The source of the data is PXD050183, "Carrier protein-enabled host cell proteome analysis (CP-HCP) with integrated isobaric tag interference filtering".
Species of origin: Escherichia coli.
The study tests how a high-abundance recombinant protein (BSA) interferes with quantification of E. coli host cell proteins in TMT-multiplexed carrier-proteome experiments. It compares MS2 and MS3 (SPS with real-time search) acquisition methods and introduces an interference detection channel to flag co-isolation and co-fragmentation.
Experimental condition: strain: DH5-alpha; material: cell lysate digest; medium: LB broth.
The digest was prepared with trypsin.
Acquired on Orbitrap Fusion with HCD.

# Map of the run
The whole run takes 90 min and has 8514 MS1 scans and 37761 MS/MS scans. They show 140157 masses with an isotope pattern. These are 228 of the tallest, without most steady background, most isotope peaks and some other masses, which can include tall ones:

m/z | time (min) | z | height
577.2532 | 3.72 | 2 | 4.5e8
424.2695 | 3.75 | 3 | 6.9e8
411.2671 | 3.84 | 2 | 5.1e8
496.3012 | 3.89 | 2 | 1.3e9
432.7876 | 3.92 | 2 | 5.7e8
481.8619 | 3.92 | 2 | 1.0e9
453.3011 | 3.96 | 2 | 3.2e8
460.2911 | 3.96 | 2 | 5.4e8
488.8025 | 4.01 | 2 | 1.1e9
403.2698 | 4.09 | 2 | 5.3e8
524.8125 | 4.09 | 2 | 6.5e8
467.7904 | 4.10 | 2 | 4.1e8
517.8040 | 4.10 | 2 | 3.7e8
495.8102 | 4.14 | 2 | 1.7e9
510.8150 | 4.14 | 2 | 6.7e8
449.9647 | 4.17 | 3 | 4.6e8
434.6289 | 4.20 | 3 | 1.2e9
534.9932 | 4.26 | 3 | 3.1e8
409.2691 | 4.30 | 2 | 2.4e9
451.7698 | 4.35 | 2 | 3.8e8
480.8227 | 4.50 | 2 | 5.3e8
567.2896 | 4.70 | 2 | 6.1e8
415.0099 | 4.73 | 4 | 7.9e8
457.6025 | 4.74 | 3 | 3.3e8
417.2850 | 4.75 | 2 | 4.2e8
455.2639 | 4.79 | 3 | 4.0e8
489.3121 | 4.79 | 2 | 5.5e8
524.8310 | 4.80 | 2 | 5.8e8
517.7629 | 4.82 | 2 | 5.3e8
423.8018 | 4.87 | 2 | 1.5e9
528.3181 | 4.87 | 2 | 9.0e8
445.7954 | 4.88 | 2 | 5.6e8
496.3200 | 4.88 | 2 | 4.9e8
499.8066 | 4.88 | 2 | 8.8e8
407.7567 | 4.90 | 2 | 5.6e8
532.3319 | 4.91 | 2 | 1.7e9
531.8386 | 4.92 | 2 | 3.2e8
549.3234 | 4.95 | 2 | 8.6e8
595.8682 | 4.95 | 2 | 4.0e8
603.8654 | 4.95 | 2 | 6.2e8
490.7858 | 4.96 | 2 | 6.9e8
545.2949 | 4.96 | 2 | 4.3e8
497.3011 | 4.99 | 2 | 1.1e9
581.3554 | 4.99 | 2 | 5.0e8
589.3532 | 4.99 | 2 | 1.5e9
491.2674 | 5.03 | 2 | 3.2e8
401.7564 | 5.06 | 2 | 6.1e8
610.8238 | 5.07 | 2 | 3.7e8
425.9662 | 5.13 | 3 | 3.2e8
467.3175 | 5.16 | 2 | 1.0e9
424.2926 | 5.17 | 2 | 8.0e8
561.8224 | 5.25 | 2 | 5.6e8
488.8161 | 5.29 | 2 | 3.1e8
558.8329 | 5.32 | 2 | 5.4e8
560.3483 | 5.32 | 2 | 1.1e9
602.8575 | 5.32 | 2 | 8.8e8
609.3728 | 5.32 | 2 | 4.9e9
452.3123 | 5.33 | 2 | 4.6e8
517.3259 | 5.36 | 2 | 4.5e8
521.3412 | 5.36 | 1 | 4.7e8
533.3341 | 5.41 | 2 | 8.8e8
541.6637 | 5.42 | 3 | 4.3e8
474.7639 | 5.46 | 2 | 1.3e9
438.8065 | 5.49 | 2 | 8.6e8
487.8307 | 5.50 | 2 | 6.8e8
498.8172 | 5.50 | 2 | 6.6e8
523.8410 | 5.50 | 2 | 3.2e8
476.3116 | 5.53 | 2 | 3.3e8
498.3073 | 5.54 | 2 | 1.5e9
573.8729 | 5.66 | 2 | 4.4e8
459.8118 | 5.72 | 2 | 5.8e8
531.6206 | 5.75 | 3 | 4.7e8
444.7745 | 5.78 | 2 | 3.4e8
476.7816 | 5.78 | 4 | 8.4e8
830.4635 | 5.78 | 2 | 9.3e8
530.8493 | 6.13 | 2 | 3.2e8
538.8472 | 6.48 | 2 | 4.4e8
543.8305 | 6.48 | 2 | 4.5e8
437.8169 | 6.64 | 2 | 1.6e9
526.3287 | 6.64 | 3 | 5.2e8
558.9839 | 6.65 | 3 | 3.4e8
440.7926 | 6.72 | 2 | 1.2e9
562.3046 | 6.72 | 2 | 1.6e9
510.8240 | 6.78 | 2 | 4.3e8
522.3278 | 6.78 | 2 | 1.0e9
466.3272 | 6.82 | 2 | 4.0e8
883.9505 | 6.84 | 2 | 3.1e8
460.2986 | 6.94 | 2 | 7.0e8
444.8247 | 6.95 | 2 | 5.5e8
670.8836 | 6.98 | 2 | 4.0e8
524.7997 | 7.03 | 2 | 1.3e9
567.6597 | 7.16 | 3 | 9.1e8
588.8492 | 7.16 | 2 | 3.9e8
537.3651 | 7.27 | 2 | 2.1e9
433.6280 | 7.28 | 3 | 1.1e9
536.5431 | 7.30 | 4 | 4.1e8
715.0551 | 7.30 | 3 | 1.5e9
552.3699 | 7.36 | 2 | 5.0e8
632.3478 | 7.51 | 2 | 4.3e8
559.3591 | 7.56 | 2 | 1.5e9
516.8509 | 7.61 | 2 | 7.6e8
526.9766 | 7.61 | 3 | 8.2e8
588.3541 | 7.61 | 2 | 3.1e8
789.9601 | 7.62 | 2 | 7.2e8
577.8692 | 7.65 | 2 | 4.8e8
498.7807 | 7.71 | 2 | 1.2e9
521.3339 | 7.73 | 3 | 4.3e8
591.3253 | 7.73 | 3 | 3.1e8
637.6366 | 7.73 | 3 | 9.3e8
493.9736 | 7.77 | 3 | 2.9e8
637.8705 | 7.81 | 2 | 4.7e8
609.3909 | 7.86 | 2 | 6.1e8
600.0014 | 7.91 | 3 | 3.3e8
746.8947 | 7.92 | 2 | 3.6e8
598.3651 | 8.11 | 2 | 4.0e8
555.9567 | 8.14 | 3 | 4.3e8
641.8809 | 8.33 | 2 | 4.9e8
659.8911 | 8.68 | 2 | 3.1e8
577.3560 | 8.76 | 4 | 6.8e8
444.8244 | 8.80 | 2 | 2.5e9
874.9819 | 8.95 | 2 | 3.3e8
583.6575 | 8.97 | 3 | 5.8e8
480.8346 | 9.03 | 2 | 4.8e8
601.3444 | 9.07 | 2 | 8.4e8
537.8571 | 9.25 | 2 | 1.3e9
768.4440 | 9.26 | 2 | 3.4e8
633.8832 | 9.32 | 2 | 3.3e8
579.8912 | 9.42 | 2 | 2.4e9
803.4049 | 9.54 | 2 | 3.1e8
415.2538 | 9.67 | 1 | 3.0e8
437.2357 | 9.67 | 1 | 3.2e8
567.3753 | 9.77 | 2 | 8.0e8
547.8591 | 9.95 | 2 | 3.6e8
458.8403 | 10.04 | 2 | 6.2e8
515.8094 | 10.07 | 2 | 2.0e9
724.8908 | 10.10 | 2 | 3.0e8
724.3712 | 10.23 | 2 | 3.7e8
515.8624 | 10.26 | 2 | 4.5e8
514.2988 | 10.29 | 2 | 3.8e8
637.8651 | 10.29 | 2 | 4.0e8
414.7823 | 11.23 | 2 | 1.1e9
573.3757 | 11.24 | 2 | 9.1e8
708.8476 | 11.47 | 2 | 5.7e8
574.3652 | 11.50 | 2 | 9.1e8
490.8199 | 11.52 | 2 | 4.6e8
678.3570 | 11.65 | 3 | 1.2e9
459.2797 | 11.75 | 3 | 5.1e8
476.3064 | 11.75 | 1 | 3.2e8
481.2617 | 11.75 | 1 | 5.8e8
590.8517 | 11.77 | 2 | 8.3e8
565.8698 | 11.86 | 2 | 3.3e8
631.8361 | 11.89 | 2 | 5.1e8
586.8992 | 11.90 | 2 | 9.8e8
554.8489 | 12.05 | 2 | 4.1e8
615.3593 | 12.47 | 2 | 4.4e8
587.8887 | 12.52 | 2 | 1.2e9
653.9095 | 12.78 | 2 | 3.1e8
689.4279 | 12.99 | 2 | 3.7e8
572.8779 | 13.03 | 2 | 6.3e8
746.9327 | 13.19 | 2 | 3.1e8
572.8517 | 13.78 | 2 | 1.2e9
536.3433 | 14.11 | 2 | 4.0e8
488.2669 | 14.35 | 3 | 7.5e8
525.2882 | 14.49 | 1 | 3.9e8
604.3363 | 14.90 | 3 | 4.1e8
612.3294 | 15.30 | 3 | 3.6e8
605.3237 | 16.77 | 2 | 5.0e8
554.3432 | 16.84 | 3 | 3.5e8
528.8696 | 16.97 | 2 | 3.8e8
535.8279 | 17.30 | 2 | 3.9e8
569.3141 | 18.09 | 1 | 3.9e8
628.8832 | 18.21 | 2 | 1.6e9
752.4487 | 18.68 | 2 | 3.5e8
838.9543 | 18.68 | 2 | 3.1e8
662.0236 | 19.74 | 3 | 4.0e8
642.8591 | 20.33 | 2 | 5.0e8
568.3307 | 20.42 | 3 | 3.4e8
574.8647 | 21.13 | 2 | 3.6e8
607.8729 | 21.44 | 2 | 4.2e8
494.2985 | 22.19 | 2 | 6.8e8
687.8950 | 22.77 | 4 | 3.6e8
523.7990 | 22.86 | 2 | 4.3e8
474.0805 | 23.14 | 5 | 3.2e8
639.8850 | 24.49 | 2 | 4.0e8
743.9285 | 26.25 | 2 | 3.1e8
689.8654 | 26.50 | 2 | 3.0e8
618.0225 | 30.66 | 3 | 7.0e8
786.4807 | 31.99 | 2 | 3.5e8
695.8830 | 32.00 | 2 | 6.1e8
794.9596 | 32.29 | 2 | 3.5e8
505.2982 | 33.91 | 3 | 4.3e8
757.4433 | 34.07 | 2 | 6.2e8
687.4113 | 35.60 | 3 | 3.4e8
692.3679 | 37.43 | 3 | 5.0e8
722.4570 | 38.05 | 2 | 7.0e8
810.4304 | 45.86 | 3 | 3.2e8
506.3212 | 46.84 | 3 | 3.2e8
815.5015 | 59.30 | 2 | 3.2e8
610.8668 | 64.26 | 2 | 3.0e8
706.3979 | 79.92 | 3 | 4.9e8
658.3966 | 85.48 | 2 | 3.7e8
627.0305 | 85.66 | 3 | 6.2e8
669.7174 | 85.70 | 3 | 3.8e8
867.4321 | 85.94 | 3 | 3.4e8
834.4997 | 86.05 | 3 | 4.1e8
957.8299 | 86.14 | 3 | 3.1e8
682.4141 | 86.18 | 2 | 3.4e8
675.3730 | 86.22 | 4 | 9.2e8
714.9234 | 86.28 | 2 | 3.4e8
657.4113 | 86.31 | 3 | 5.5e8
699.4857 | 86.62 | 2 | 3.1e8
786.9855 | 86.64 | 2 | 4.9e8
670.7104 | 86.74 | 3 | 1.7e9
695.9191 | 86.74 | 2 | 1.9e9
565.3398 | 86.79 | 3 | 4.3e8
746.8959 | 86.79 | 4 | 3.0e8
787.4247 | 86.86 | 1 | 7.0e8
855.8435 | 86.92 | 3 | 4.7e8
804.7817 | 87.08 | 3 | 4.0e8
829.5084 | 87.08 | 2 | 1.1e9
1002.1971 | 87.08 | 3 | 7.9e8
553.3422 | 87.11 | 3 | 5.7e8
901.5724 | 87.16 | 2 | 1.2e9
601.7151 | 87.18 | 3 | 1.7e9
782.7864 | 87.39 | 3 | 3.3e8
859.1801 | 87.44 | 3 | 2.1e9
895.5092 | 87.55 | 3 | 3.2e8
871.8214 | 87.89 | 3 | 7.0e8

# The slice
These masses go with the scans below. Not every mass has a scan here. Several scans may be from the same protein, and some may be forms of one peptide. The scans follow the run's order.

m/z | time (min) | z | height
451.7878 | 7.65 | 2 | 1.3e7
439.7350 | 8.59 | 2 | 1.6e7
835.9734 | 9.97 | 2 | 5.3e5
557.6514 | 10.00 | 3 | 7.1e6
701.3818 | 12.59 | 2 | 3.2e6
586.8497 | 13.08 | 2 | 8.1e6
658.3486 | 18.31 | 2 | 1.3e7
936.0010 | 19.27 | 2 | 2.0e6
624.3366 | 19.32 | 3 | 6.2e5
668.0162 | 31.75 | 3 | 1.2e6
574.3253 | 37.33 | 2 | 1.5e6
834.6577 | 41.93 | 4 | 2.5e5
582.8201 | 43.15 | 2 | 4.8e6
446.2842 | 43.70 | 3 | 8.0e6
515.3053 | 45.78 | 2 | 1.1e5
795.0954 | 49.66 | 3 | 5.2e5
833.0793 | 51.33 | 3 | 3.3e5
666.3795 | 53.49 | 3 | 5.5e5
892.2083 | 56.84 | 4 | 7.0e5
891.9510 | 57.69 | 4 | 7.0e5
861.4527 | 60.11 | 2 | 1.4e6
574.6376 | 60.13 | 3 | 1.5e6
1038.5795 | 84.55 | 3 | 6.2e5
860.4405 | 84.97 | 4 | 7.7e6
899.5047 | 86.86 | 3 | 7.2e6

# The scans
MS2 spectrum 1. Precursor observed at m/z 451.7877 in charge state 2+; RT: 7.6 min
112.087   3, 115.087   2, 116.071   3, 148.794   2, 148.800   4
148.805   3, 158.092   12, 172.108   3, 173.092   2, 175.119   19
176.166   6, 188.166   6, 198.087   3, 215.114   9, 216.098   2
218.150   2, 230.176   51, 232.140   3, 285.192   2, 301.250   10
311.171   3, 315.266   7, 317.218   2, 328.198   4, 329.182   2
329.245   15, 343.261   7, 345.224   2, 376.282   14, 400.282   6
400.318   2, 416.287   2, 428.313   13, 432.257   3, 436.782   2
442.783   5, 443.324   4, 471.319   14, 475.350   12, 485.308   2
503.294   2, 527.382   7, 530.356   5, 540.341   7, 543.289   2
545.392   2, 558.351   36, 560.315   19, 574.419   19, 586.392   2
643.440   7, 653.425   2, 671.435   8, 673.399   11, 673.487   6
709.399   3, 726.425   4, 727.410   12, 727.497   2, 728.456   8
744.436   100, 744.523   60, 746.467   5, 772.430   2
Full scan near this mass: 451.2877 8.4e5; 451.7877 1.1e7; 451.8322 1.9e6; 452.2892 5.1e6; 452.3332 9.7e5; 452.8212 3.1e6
Peak assignments:
* 112.087 = imm R-NH3
* 158.092 = y1-NH3
* 175.119 = y1
* 198.087 = int GAS-H2O
* 215.114 = y2-NH3
* 216.098 = int GAS
* 232.140 = y2
* 315.266 = a1
* 328.198 = y3-NH3
* 329.182 = int GASL
* 343.261 = b1
* 345.224 = y3
* 400.282 = b2
* 432.257 = y4
* 442.783 = precursor-H2O++
* 443.324 = a3
* 471.319 = b3
* 503.294 = y5
* 530.356 = a4
* 540.341 = b4-H2O
* 543.289 = y6-NH3
* 558.351 = b4
* 560.315 = y6
* 643.440 = a5
* 653.425 = b5-H2O
* 671.435 = b5
* 728.456 = b6
Likeliest peptide: [+229.1629]-LGASLGR
Assignment confidence: uncertain
Alternatives: [+229.1629]-LGASIGR (uncertain)
The sequence fits with Ile and with Leu.
From: Aldose 1-epimerase (galM, P0A9C3) (or a close relative)

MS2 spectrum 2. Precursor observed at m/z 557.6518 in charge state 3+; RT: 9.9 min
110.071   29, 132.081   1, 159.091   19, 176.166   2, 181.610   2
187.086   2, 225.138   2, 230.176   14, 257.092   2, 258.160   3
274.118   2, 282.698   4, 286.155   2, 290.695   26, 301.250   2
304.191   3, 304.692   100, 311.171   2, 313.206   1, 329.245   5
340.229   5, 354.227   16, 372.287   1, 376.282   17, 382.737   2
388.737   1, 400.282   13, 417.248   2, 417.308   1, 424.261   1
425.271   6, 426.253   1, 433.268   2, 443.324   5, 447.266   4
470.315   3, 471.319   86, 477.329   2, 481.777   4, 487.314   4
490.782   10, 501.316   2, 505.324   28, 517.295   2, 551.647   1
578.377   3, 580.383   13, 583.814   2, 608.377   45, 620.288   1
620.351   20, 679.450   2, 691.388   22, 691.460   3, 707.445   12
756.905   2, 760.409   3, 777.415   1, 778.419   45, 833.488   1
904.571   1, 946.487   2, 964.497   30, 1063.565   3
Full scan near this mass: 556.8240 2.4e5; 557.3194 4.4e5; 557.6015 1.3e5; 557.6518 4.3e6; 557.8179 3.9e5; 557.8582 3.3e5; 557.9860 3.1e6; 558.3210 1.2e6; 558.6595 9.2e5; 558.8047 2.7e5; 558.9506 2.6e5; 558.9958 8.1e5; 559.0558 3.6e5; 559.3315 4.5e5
Peak assignments:
* 110.071 = imm H
* 159.091 = imm W
* 258.160 = int VW-CO
* 274.118 = int WS
* 286.155 = int VW
* 301.250 = a1
* 304.692 = b4++
* 329.245 = b1
* 354.227 = b5++
* 372.287 = a2
* 376.282 = y1
* 400.282 = b2
* 443.324 = a3
* 447.266 = b6++
* 471.319 = b3
* 481.777 = b7-H2O++
* 487.314 = y2-H2O
* 490.782 = b7++
* 505.324 = y2
* 517.295 = b8-H2O++
* 551.647 = precursor-H2O+++
* 580.383 = a4
* 583.814 = b9++
* 608.377 = b4
* 620.351 = y3
* 679.450 = a5
* 691.388 = y4
* 707.445 = b5
* 760.409 = y5-H2O
* 778.419 = y5
* 946.487 = y6-H2O
* 964.497 = y6
* 1063.565 = y7
Likeliest peptide: [+229.1629]-VAAHVWSADEK[+229.1629]
Assignment confidence: secure
From: Aldose 1-epimerase (galM, P0A9C3)

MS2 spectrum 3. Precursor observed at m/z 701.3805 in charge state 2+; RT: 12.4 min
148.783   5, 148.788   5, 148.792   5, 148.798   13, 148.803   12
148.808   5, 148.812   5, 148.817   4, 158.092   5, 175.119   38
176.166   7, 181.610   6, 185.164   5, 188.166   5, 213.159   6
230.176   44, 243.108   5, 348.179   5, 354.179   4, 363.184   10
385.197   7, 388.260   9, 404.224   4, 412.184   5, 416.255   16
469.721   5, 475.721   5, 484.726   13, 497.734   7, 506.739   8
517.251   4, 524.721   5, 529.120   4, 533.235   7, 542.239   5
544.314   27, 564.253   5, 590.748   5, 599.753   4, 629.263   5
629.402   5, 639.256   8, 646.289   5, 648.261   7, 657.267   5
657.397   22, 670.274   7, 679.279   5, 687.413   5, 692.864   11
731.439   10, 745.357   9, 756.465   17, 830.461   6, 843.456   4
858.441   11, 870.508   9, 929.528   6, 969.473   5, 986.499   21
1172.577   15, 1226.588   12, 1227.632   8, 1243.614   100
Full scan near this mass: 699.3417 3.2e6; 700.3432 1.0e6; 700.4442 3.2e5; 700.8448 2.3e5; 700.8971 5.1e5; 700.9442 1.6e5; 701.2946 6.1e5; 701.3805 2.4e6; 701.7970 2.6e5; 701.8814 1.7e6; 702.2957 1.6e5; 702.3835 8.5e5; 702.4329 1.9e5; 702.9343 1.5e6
Peak assignments:
* 158.092 = y1-NH3
* 175.119 = y1
* 388.260 = a1
* 416.255 = b1
* 544.314 = b2
* 629.263 = y5-NH3
* 629.402 = a3
* 646.289 = y5
* 657.397 = b3
* 692.864 = precursor-NH3++
* 745.357 = y6
* 756.465 = b4
* 858.441 = y7
* 870.508 = b5
* 969.473 = y8-NH3
* 986.499 = y8
* 1227.632 = b8
Likeliest peptide: [+229.1629]-WQIVNQNDR
Assignment confidence: secure
From: Aldose 1-epimerase (galM, P0A9C3)

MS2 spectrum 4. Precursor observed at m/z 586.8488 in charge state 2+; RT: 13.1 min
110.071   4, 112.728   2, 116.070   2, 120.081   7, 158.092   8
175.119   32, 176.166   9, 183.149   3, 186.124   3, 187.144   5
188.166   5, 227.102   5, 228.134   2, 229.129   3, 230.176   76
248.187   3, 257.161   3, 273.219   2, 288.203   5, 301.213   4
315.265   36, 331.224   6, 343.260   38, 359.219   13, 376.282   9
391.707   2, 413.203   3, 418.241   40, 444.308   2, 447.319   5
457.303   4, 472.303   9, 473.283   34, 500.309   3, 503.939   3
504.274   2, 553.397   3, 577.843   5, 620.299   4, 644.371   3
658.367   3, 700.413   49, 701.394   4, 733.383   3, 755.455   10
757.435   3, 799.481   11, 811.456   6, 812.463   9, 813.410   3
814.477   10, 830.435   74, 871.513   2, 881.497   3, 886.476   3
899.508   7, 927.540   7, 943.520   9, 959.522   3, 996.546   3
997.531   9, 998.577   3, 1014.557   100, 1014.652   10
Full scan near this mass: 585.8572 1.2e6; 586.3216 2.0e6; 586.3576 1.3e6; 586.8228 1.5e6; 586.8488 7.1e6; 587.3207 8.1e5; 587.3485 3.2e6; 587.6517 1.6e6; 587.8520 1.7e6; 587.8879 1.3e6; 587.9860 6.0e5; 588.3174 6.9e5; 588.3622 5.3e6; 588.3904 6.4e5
Peak assignments:
* 158.092 = y1-NH3
* 175.119 = y1
* 257.161 = y2-NH3
* 315.265 = a1
* 343.260 = b1
* 413.203 = int PLSD
* 418.241 = y4
* 553.397 = b3
* 577.843 = precursor-H2O++
* 620.299 = y6
* 733.383 = y7
* 755.455 = b5
* 812.463 = b6
* 813.410 = y8-NH3
* 830.435 = y8
* 871.513 = a7
* 881.497 = b7-H2O
* 899.508 = b7
* 998.577 = b8
Likeliest peptide: [+229.1629]-IPLSDGSVR
Assignment confidence: probable
From: Aldose 1-epimerase (galM, P0A9C3)

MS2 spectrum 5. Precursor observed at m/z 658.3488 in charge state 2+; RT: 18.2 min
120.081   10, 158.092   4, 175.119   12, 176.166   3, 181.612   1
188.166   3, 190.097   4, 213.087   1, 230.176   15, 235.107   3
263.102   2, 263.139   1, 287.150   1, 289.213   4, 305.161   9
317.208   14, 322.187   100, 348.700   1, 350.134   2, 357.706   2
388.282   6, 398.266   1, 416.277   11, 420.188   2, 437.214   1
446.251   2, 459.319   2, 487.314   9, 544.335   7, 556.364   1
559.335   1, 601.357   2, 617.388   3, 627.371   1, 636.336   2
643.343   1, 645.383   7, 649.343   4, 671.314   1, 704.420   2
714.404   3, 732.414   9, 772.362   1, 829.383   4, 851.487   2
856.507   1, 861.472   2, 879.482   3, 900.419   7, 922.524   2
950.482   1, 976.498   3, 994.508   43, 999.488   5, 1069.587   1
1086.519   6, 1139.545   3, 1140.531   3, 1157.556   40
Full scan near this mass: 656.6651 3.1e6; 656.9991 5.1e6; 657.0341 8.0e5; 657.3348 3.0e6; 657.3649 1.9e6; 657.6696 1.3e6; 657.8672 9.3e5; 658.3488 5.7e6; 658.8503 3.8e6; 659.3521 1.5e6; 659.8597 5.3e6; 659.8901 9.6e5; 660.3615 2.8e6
Peak assignments:
* 120.081 = imm F
* 158.092 = y1-NH3
* 175.119 = y1
* 235.107 = int SF
* 263.102 = int FD
* 305.161 = y2-NH3
* 317.208 = b1
* 322.187 = y2
* 350.134 = int SFD
* 388.282 = a2
* 398.266 = b2-H2O
* 416.277 = b2
* 420.188 = y3-NH3
* 437.214 = y3
* 459.319 = a3
* 487.314 = b3
* 544.335 = b4
* 617.388 = a5
* 627.371 = b5-H2O
* 645.383 = b5
* 649.343 = precursor-H2O++
* 671.314 = y5
* 704.420 = a6
* 714.404 = b6-H2O
* 732.414 = b6
* 772.362 = y6
* 829.383 = y7
* 851.487 = a7
* 861.472 = b7-H2O
* 879.482 = b7
* 900.419 = y8
* 976.498 = b8-H2O
* 994.508 = b8
* 999.488 = y9
Likeliest peptide: [+229.1629]-SVAGTSFDFR
Assignment confidence: secure
From: Aldose 1-epimerase (galM, P0A9C3)

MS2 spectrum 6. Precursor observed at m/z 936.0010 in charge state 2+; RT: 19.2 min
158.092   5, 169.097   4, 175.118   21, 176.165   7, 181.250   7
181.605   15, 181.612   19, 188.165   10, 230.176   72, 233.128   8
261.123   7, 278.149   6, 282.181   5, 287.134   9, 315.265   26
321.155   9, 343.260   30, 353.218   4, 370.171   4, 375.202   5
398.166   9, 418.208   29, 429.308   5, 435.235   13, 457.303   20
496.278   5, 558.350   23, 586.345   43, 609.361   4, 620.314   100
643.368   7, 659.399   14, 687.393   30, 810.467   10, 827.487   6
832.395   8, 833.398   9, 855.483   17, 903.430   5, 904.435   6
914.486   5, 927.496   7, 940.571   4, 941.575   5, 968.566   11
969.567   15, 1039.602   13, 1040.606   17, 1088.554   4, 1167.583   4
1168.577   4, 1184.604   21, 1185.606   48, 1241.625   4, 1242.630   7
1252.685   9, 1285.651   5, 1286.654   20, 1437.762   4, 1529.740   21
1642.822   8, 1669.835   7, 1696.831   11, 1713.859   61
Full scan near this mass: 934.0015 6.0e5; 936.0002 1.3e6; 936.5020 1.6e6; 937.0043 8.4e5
Peak assignments:
* 158.092 = y1-NH3
* 169.097 = int PA
* 175.118 = y1
* 233.128 = int PY-CO
* 261.123 = int PY
* 282.181 = int PAL
* 315.265 = a1
* 321.155 = y2-NH3
* 343.260 = b1
* 353.218 = int PALA
* 398.166 = int PDGQ
* 418.208 = y3-NH3
* 429.308 = a2
* 435.235 = y3
* 457.303 = b2
* 558.350 = a3
* 586.345 = b3
* 620.314 = y5
* 687.393 = b4
* 827.487 = a6
* 832.395 = y7
* 855.483 = b6
* 903.430 = y8
* 927.496 = precursor-NH3++
* 940.571 = a7
* 941.575 = a7 isotope
* 968.566 = b7
* 1039.602 = b8
* 1167.583 = y11-NH3
* 1168.577 = y11-NH3 isotope
* 1184.604 = y11
* 1285.651 = y12
Likeliest peptide: [+229.1629]-LNETPALAPDGQPYR
Assignment confidence: secure
From: Aldose 1-epimerase (galM, P0A9C3)

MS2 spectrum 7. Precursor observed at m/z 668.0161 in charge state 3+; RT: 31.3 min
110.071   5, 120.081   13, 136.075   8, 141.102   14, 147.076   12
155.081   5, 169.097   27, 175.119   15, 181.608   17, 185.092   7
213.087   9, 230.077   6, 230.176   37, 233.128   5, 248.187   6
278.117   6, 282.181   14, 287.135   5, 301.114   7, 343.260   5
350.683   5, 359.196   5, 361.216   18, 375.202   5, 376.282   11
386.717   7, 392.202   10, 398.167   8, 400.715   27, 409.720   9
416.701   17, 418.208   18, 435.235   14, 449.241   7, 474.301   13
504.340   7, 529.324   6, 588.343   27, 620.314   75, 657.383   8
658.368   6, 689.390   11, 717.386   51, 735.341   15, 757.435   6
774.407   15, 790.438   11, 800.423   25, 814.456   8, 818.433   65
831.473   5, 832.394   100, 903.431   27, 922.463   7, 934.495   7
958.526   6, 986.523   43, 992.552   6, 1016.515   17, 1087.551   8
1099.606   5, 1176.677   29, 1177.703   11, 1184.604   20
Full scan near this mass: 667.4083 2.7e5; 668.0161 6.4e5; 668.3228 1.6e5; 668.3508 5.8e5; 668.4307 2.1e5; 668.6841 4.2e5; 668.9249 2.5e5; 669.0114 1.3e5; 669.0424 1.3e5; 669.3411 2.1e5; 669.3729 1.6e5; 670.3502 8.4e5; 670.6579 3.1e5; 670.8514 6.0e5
Against scan 6, this peptide measures about 131.04 Da heavier. Recurring here: scan 6's y1, y3, y5, y7, y8 and y11. Moved by the same mass: scan 6's b2 to 588.343 (b3 here), b3 to 717.386 (b4 here), b4 to 818.433 (b5 here), b6 to 986.523 (b7 here), b7 to 1099.606 (b8 here).
Peak assignments:
* 136.075 = imm Y
* 141.102 = int PA-CO
* 169.097 = int PA
* 175.119 = y1
* 185.092 = int PD-CO
* 213.087 = int PD
* 282.181 = int PAL
* 301.114 = int DGQ
* 398.167 = int PDGQ
* 416.701 = y7++
* 418.208 = y3-NH3
* 435.235 = y3
* 588.343 = b3
* 620.314 = y5
* 689.390 = a4
* 717.386 = b4
* 735.341 = y6
* 800.423 = b5-H2O
* 818.433 = b5
* 832.394 = y7
* 903.431 = y8
* 958.526 = a7
* 986.523 = b7
* 1016.515 = y9
* 1087.551 = y10
* 1099.606 = b8
* 1184.604 = y11
Likeliest peptide: [+229.1629]-MLNETPALAPDGQPYR
Assignment confidence: secure
From: Aldose 1-epimerase (galM, P0A9C3)

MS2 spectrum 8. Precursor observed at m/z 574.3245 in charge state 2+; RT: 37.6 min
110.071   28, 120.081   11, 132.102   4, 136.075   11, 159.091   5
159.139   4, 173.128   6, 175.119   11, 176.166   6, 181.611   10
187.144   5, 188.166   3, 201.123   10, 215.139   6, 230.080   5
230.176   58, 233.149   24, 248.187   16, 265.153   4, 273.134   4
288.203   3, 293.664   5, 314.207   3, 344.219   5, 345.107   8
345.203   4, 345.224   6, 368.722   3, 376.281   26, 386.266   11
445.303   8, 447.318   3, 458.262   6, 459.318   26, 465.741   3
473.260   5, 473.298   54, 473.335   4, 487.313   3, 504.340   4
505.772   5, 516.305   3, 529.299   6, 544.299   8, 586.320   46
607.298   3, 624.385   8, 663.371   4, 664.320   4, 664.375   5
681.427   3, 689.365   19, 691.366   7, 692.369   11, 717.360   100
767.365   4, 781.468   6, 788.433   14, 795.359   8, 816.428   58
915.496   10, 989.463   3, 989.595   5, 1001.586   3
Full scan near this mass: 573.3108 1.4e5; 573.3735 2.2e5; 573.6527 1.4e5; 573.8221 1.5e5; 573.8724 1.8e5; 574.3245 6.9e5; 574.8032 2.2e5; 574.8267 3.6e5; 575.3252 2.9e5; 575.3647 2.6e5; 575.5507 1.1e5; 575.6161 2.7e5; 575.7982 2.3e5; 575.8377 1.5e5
Peak assignments:
* 132.102 = y1
* 215.139 = y2-H2O
* 233.149 = y2
* 314.207 = y3-H2O
* 344.219 = b1
* 458.262 = b2
* 529.299 = b3
* 586.320 = b4
* 689.365 = a5
* 717.360 = b5
* 788.433 = a6
* 816.428 = b6
* 915.496 = b7
Likeliest peptide: [+229.1629]-NNAGMVVTL
Assignment confidence: secure
From: Aldose 1-epimerase (galM, P0A9C3)

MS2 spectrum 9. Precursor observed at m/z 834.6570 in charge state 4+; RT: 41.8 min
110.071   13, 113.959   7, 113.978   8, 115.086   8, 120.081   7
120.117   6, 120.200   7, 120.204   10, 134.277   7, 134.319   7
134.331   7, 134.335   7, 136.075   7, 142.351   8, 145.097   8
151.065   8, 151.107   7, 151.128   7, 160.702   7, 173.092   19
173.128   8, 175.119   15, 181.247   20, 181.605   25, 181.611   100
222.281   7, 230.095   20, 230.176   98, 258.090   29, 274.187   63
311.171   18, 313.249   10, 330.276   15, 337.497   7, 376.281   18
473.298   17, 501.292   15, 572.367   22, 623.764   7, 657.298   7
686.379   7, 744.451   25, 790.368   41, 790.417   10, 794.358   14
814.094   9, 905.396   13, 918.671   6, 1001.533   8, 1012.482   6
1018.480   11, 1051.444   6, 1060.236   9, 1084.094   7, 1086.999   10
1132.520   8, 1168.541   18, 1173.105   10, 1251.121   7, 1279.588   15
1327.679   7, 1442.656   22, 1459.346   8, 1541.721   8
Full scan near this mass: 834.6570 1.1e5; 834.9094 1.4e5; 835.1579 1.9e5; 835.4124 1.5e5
Peak assignments:
* 110.071 = imm H
* 120.081 = imm F
* 136.075 = imm Y
* 145.097 = a2
* 173.092 = b2
* 175.119 = y1
* 274.187 = y2
* 311.171 = int PVN
* 657.298 = int PVNMTN
* 744.451 = b5
* 790.368 = y7
* 905.396 = y8
* 1001.533 = b7
* 1018.480 = y9
* 1132.520 = y10
* 1279.588 = y11
* 1442.656 = y12
* 1541.721 = y13
Likeliest peptide: ATVDK[+229.1629]PC[+57.0215]PVNMTNHVYFNLDGEQSDVR
Assignment confidence: probable
From: Aldose 1-epimerase (galM, P0A9C3)

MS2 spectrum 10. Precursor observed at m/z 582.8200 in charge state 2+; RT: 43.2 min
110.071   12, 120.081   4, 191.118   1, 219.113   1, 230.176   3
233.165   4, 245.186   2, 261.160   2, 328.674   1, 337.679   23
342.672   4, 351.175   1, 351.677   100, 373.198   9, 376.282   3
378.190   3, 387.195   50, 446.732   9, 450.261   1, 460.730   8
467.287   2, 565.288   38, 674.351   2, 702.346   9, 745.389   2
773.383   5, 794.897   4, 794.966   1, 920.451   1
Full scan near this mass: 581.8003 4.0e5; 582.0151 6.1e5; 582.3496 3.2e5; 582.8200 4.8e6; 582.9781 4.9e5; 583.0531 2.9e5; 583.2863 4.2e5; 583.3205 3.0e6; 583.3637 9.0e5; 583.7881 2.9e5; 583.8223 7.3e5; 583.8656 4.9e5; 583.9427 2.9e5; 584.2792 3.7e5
Peak assignments:
* 110.071 = imm H
* 120.081 = imm F
* 191.118 = int AF-CO
* 219.113 = int AF
* 233.165 = int FL-CO
* 245.186 = y2
* 261.160 = int FL
* 342.672 = b4-H2O++
* 351.677 = b4++
* 378.190 = b5-H2O++
* 387.195 = b5++
* 450.261 = b2
* 460.730 = b6++
* 565.288 = b3
* 674.351 = a4
* 702.346 = b4
* 745.389 = a5
* 773.383 = b5
* 920.451 = b6
Likeliest peptide: [+229.1629]-GYDHAFLL
Assignment confidence: probable
From: Aldose 1-epimerase (galM, P0A9C3)

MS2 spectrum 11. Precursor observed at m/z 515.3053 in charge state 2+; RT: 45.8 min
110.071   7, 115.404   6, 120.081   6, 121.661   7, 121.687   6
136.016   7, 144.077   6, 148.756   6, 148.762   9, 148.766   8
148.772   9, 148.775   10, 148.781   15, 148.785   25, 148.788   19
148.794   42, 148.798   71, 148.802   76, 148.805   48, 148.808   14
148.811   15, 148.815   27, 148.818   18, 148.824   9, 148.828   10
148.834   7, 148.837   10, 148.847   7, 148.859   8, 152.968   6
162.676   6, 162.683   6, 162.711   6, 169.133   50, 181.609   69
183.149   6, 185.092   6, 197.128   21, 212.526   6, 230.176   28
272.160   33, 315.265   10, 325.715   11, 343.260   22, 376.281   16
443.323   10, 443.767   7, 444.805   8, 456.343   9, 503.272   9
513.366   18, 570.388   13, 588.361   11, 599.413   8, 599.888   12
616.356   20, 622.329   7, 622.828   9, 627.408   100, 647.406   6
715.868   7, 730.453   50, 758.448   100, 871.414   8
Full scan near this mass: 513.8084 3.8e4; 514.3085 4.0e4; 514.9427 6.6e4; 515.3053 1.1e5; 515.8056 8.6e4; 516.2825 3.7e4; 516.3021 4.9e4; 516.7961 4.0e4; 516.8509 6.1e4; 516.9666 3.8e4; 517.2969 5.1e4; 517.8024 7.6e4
Peak assignments: none
Likeliest peptide: unknown

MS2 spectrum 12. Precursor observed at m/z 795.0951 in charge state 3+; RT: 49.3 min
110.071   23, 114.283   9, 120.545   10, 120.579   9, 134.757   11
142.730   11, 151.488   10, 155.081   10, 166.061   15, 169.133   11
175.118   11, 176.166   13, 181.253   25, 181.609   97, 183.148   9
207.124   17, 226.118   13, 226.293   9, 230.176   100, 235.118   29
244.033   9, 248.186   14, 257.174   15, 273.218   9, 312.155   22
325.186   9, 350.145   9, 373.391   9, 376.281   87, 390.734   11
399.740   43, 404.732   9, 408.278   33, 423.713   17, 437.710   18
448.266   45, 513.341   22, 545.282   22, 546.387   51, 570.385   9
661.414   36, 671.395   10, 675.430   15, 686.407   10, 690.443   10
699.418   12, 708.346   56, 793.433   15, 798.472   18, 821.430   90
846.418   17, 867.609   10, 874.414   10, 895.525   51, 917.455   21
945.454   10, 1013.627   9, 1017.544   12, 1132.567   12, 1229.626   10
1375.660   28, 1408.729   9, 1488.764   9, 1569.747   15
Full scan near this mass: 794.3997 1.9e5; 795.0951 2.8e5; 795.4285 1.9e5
Peak assignments:
* 110.071 = imm H
* 207.124 = int PH-CO
* 235.118 = int PH
* 273.218 = a1
* 312.155 = int PVD
* 325.186 = int GGIP
* 350.145 = int PHD
* 376.281 = y1
* 390.734 = y5-H2O++
* 399.740 = y5++
* 448.266 = y6++
* 545.282 = b3
* 546.387 = y3
* 661.414 = y4
* 708.346 = b4
* 793.433 = a5
* 798.472 = y5
* 821.430 = b5
* 895.525 = y6
* 1017.544 = b7
* 1132.567 = b8
* 1375.660 = b11
* 1488.764 = b12
Likeliest peptide: [+229.1629]-ADEYLPVDEGGIPHDGLK[+229.1629]
Assignment confidence: secure
From: Aldose 1-epimerase (galM, P0A9C3)

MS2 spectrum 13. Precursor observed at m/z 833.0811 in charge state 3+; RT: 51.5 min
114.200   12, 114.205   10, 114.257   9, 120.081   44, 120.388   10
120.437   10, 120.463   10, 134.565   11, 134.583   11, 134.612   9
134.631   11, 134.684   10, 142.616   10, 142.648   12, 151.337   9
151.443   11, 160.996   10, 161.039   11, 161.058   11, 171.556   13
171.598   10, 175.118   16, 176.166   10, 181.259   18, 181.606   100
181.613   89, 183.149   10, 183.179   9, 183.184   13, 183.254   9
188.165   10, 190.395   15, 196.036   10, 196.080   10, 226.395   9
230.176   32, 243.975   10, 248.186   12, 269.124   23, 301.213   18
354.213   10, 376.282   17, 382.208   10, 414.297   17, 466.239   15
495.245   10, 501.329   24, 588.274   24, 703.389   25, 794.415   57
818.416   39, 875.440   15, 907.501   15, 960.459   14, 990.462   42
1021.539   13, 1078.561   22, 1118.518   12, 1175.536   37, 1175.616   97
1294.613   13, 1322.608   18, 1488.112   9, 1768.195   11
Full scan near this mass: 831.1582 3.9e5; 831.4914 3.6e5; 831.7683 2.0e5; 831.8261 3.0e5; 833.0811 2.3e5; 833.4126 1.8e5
Peak assignments:
* 120.081 = imm F
* 175.118 = y1
* 269.124 = int PGN
* 301.213 = b1
* 382.208 = int PGNL
* 414.297 = b2
* 466.239 = y3
* 501.329 = b3
* 703.389 = b5
* 794.415 = y7
* 818.416 = b6
* 875.440 = b7
* 907.501 = y8
* 990.462 = b8
* 1021.539 = y9
* 1078.561 = y10
* 1118.518 = b9
* 1175.536 = b10
* 1175.616 = y11
* 1294.613 = a11
* 1322.608 = b11
Likeliest peptide: [+229.1629]-ALSSDDGDQGFPGNLGATVQYR
Assignment confidence: secure
From: Aldose 1-epimerase (galM, P0A9C3)

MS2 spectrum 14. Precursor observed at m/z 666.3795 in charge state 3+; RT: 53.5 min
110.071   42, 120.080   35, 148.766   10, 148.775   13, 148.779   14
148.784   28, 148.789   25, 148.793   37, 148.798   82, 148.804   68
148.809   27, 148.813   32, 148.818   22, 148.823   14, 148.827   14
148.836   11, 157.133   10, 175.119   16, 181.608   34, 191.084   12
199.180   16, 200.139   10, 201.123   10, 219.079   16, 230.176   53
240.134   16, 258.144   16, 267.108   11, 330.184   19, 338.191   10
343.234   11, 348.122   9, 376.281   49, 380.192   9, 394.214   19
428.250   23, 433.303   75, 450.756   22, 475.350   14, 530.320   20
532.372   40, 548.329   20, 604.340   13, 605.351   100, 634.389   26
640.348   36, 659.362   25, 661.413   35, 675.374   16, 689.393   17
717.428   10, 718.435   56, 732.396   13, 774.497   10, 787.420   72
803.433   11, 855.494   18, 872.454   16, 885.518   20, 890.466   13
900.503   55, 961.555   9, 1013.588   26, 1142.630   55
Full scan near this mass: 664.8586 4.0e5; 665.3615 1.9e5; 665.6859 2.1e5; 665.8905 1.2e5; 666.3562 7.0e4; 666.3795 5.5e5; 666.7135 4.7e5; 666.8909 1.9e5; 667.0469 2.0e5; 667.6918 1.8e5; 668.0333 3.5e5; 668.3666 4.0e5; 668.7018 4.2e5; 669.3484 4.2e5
Peak assignments:
* 110.071 = imm H
* 376.281 = y1
* 428.250 = y6++
* 433.303 = y2
* 530.320 = b4
* 548.329 = y3
* 605.351 = y4
* 640.348 = b10++
* 659.362 = b5
* 718.435 = y5
* 787.420 = b6
* 855.494 = y6
* 900.503 = b7
* 1013.588 = b8
* 1142.630 = b9
Likeliest peptide: [+229.1629]-GATAEQLLEHLGN[+0.9840]GK[+229.1629]
Assignment confidence: secure
From: Dihydrofolate synthase/folylpolyglutamate synthase (folC, P08192)

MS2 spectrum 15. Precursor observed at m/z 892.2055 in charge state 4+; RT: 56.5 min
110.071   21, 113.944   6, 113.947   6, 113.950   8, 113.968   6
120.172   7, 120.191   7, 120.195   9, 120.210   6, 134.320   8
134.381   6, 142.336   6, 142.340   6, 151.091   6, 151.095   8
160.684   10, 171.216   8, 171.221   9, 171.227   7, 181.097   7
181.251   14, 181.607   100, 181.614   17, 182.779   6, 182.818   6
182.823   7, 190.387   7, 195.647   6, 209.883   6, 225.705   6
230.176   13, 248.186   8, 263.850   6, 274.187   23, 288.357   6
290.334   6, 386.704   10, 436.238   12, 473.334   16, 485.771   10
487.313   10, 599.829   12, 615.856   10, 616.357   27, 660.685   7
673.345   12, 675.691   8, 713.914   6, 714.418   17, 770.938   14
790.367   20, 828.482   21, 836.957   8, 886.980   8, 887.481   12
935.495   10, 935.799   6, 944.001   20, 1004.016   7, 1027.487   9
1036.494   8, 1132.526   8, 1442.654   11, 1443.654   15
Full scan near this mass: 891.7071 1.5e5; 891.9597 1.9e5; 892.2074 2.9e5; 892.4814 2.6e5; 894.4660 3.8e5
Peak assignments:
* 110.071 = imm H
* 274.187 = y2
* 473.334 = a3
* 487.313 = b5++
* 615.856 = b7++
* 616.357 = b4
* 713.914 = b9++
* 714.418 = b9++ isotope
* 770.938 = b10++
* 790.367 = y7
* 886.980 = b12++
* 887.481 = b12++ isotope
* 935.495 = b13-NH3++
* 944.001 = b13++
* 1004.016 = b14-NH3++
* 1132.526 = y10
* 1442.654 = y12
* 1443.654 = y12 isotope
Likeliest peptide: [+229.1629]-ATVDK[+229.1629]PC[+57.0215]PVNMTNHVYFNLDGEQSDVR at M+1
Assignment confidence: probable
From: Aldose 1-epimerase (galM, P0A9C3)

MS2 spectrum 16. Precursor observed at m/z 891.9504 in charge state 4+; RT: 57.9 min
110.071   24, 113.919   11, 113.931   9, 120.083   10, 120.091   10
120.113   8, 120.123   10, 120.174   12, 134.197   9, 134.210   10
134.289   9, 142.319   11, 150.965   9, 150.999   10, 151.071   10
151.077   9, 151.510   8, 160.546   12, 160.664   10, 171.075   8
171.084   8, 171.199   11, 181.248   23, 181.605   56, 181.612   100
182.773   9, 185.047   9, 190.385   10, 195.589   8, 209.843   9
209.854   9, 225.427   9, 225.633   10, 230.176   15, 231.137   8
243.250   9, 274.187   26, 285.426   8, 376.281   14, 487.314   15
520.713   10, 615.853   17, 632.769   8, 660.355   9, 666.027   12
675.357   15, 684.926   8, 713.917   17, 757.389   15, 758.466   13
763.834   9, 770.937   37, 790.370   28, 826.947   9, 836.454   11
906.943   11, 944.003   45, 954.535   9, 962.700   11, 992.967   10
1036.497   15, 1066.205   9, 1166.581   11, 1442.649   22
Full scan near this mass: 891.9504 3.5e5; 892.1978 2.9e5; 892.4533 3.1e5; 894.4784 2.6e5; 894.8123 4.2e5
Relative to scan 9, this peptide measures about 229.17 Da heavier. Recurring here: that scan's y2, y7 and y12.
Peak assignments:
* 110.071 = imm H
* 120.083 = imm F
* 274.187 = y2
* 487.314 = b5++
* 615.853 = b7++
* 675.357 = b14+++
* 713.917 = b9++
* 770.937 = b10++
* 790.370 = y7
* 836.454 = b11++
* 944.003 = b13++
* 1442.649 = y12
Likeliest peptide: [+229.1629]-ATVDK[+229.1629]PC[+57.0215]PVNMTNHVYFNLDGEQSDVR
Assignment confidence: probable
From: Aldose 1-epimerase (galM, P0A9C3)

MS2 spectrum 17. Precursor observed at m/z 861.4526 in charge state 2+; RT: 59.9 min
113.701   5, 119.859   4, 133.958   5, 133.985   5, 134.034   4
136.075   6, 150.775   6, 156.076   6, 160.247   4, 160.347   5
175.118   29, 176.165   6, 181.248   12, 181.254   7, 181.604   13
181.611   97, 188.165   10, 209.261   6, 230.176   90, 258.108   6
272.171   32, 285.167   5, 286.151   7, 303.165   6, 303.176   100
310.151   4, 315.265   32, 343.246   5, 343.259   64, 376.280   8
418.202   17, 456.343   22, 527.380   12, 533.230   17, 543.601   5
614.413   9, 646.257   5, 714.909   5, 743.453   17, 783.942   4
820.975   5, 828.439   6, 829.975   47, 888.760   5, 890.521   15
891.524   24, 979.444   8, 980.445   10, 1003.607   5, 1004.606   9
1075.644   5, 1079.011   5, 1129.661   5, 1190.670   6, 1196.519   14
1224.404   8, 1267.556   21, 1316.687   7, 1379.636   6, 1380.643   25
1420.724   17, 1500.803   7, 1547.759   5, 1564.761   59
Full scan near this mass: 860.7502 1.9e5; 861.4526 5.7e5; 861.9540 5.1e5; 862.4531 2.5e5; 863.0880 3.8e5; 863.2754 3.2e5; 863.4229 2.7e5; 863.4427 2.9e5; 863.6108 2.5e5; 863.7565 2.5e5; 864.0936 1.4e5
Peak assignments:
* 175.118 = y1
* 285.167 = y2-H2O
* 286.151 = y2-NH3
* 303.176 = y2
* 315.265 = a1
* 343.259 = b1
* 418.202 = y3
* 456.343 = b2
* 527.380 = b3
* 533.230 = y4
* 614.413 = b4
* 743.453 = b5
* 890.521 = b6
* 979.444 = y8
* 1003.607 = b7
* 1379.636 = y12
* 1547.759 = b12
Likeliest peptide: [+229.1629]-IIASEFLADDDQR
Assignment confidence: secure
From: Aldose 1-epimerase (galM, P0A9C3)

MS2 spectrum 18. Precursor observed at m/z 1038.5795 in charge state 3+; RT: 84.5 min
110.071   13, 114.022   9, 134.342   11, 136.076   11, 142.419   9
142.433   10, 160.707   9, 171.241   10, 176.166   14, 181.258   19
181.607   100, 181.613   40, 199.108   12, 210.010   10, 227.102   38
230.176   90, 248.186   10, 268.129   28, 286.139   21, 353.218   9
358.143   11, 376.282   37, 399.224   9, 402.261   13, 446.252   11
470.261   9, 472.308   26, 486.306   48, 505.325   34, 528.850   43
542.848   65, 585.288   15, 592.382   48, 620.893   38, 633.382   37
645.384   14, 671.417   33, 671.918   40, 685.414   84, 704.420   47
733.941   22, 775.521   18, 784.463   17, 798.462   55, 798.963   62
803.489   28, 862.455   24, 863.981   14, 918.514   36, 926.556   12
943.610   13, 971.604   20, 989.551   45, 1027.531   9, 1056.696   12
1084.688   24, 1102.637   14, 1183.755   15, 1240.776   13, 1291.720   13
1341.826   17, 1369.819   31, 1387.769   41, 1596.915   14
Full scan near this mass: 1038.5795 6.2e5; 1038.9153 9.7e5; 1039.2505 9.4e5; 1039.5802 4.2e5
Peak assignments:
* 199.108 = int EP-CO
* 227.102 = int EP
* 376.282 = y1
* 399.224 = int IVGE
* 402.261 = b3++
* 446.252 = b2
* 486.306 = b5++
* 505.325 = y2
* 542.848 = b6++
* 592.382 = b7++
* 620.893 = b8++
* 633.382 = y3
* 685.414 = b9++
* 704.420 = y4
* 733.941 = b10++
* 775.521 = a3
* 798.462 = b11++
* 798.963 = b11++ isotope
* 803.489 = y5
* 863.981 = b12++
* 918.514 = y6
* 943.610 = a5
* 971.604 = b5
* 989.551 = y7
* 1056.696 = a6
* 1084.688 = b6
* 1102.637 = y8
* 1183.755 = b7
* 1240.776 = b8
* 1341.826 = a9
* 1369.819 = b9
* 1387.769 = y11
Likeliest peptide: [+229.1629]-SEK[+229.1629]PAIVGEPEMPSTIADVAQEK[+229.1629]
Assignment confidence: secure
From: Dihydrofolate synthase/folylpolyglutamate synthase (folC, P08192)

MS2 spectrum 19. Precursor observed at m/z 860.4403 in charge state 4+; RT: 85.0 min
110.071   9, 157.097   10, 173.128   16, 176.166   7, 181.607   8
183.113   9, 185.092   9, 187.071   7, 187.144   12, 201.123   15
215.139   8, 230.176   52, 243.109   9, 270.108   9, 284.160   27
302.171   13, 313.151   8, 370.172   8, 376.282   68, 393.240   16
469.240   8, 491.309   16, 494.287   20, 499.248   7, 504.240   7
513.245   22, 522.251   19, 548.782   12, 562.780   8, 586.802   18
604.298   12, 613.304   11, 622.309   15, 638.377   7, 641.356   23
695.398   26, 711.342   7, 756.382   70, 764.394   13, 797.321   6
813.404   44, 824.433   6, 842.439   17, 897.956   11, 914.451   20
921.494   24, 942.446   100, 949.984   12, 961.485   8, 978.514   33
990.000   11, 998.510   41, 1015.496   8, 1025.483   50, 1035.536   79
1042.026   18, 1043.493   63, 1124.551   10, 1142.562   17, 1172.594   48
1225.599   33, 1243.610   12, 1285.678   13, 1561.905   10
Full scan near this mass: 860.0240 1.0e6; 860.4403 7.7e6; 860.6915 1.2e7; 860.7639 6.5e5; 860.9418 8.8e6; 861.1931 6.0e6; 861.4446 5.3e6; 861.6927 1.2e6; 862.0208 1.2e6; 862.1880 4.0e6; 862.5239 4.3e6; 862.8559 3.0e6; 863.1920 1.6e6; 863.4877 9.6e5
Peak assignments:
* 110.071 = imm H
* 157.097 = int GV
* 173.128 = int TV-CO
* 183.113 = int TV-H2O
* 185.092 = int SP
* 187.071 = int GE
* 187.144 = int TL-CO
* 201.123 = int TV
* 215.139 = int TL
* 243.109 = int NQ
* 284.160 = int TVT-H2O
* 302.171 = int TVT
* 313.151 = int PSQ
* 370.172 = int PSQG
* 376.282 = y1
* 393.240 = b1
* 469.240 = int PSQGV
* 491.309 = y2
* 494.287 = b2
* 586.802 = y9++
* 638.377 = y3
* 641.356 = b3
* 695.398 = y4
* 756.382 = b4
* 764.394 = y12++
* 813.404 = b5
* 824.433 = y5
* 842.439 = y14++
* 897.956 = y15-NH3++
* 914.451 = a6
* 921.494 = y6
* 942.446 = b6
* 949.984 = y16++
* 961.485 = y7-NH3
* 978.514 = y7
* 990.000 = y17-NH3++
* 998.510 = y17++
* 1015.496 = a7
* 1025.483 = b7-H2O
* 1035.536 = y8
* 1042.026 = y18++
* 1043.493 = b7
* 1124.551 = b8-H2O
* 1142.562 = b8
* 1172.594 = y9
* 1225.599 = b9-H2O
* 1243.610 = b9
* 1285.678 = y10
Likeliest peptide: [+229.1629]-YTFDGETVTLSPSQGVNQLHGGPEGFDK[+229.1629]
Assignment confidence: secure
From: Aldose 1-epimerase (galM, P0A9C3)

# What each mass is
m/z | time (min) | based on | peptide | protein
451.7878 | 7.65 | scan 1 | [+229.1629]-LGASLGR (I or L uncertain) | galM (or a close relative)
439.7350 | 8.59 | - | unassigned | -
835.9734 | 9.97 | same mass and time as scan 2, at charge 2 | [+229.1629]-VAAHVWSADEK[+229.1629] | galM
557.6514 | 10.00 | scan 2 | [+229.1629]-VAAHVWSADEK[+229.1629] | galM
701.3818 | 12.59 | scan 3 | [+229.1629]-WQIVNQNDR | galM
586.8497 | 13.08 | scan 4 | [+229.1629]-IPLSDGSVR | galM
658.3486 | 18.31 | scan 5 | [+229.1629]-SVAGTSFDFR | galM
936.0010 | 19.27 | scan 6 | [+229.1629]-LNETPALAPDGQPYR | galM
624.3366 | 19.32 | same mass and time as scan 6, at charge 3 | [+229.1629]-LNETPALAPDGQPYR | galM
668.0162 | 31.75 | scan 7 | [+229.1629]-MLNETPALAPDGQPYR | galM
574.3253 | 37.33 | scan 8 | [+229.1629]-NNAGMVVTL | galM
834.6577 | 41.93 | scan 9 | ATVDK[+229.1629]PC[+57.0215]PVNMTNHVYFNLDGEQSDVR | galM
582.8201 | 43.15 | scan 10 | [+229.1629]-GYDHAFLL | galM
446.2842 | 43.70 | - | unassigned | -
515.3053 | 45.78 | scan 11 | unassigned | -
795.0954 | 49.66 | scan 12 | [+229.1629]-ADEYLPVDEGGIPHDGLK[+229.1629] | galM
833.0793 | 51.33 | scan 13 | [+229.1629]-ALSSDDGDQGFPGNLGATVQYR | galM
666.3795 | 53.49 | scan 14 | [+229.1629]-GATAEQLLEHLGN[+0.9840]GK[+229.1629] | folC
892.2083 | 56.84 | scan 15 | [+229.1629]-ATVDK[+229.1629]PC[+57.0215]PVNMTNHVYFNLDGEQSDVR at M+1 | galM
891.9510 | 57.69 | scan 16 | [+229.1629]-ATVDK[+229.1629]PC[+57.0215]PVNMTNHVYFNLDGEQSDVR | galM
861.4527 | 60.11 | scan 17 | [+229.1629]-IIASEFLADDDQR | galM
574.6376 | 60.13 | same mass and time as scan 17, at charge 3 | [+229.1629]-IIASEFLADDDQR | galM
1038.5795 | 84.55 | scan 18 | [+229.1629]-SEK[+229.1629]PAIVGEPEMPSTIADVAQEK[+229.1629] | folC
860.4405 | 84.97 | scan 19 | [+229.1629]-YTFDGETVTLSPSQGVNQLHGGPEGFDK[+229.1629] | galM
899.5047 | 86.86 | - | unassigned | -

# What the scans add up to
- Scans 1, 2, 3, 4, 5, 6, 7, 8, 9, 10, 12, 13, 15, 16, 17 and 19: 14 peptides of Aldose 1-epimerase (galM, P0A9C3). These scans cover residues 1-16, 22-30, 42-50, 69-75, 85-112, 115-123, 128-149, 162-188, 196-223, 227-239, 243-250 and 259-269 of its 346 residues. 1 of the peptides could also come from a close relative.
- Scans 14 and 18: 2 peptides of Dihydrofolate synthase/folylpolyglutamate synthase (folC, P08192). These scans cover residues 194-216 and 362-376 of its 422 residues.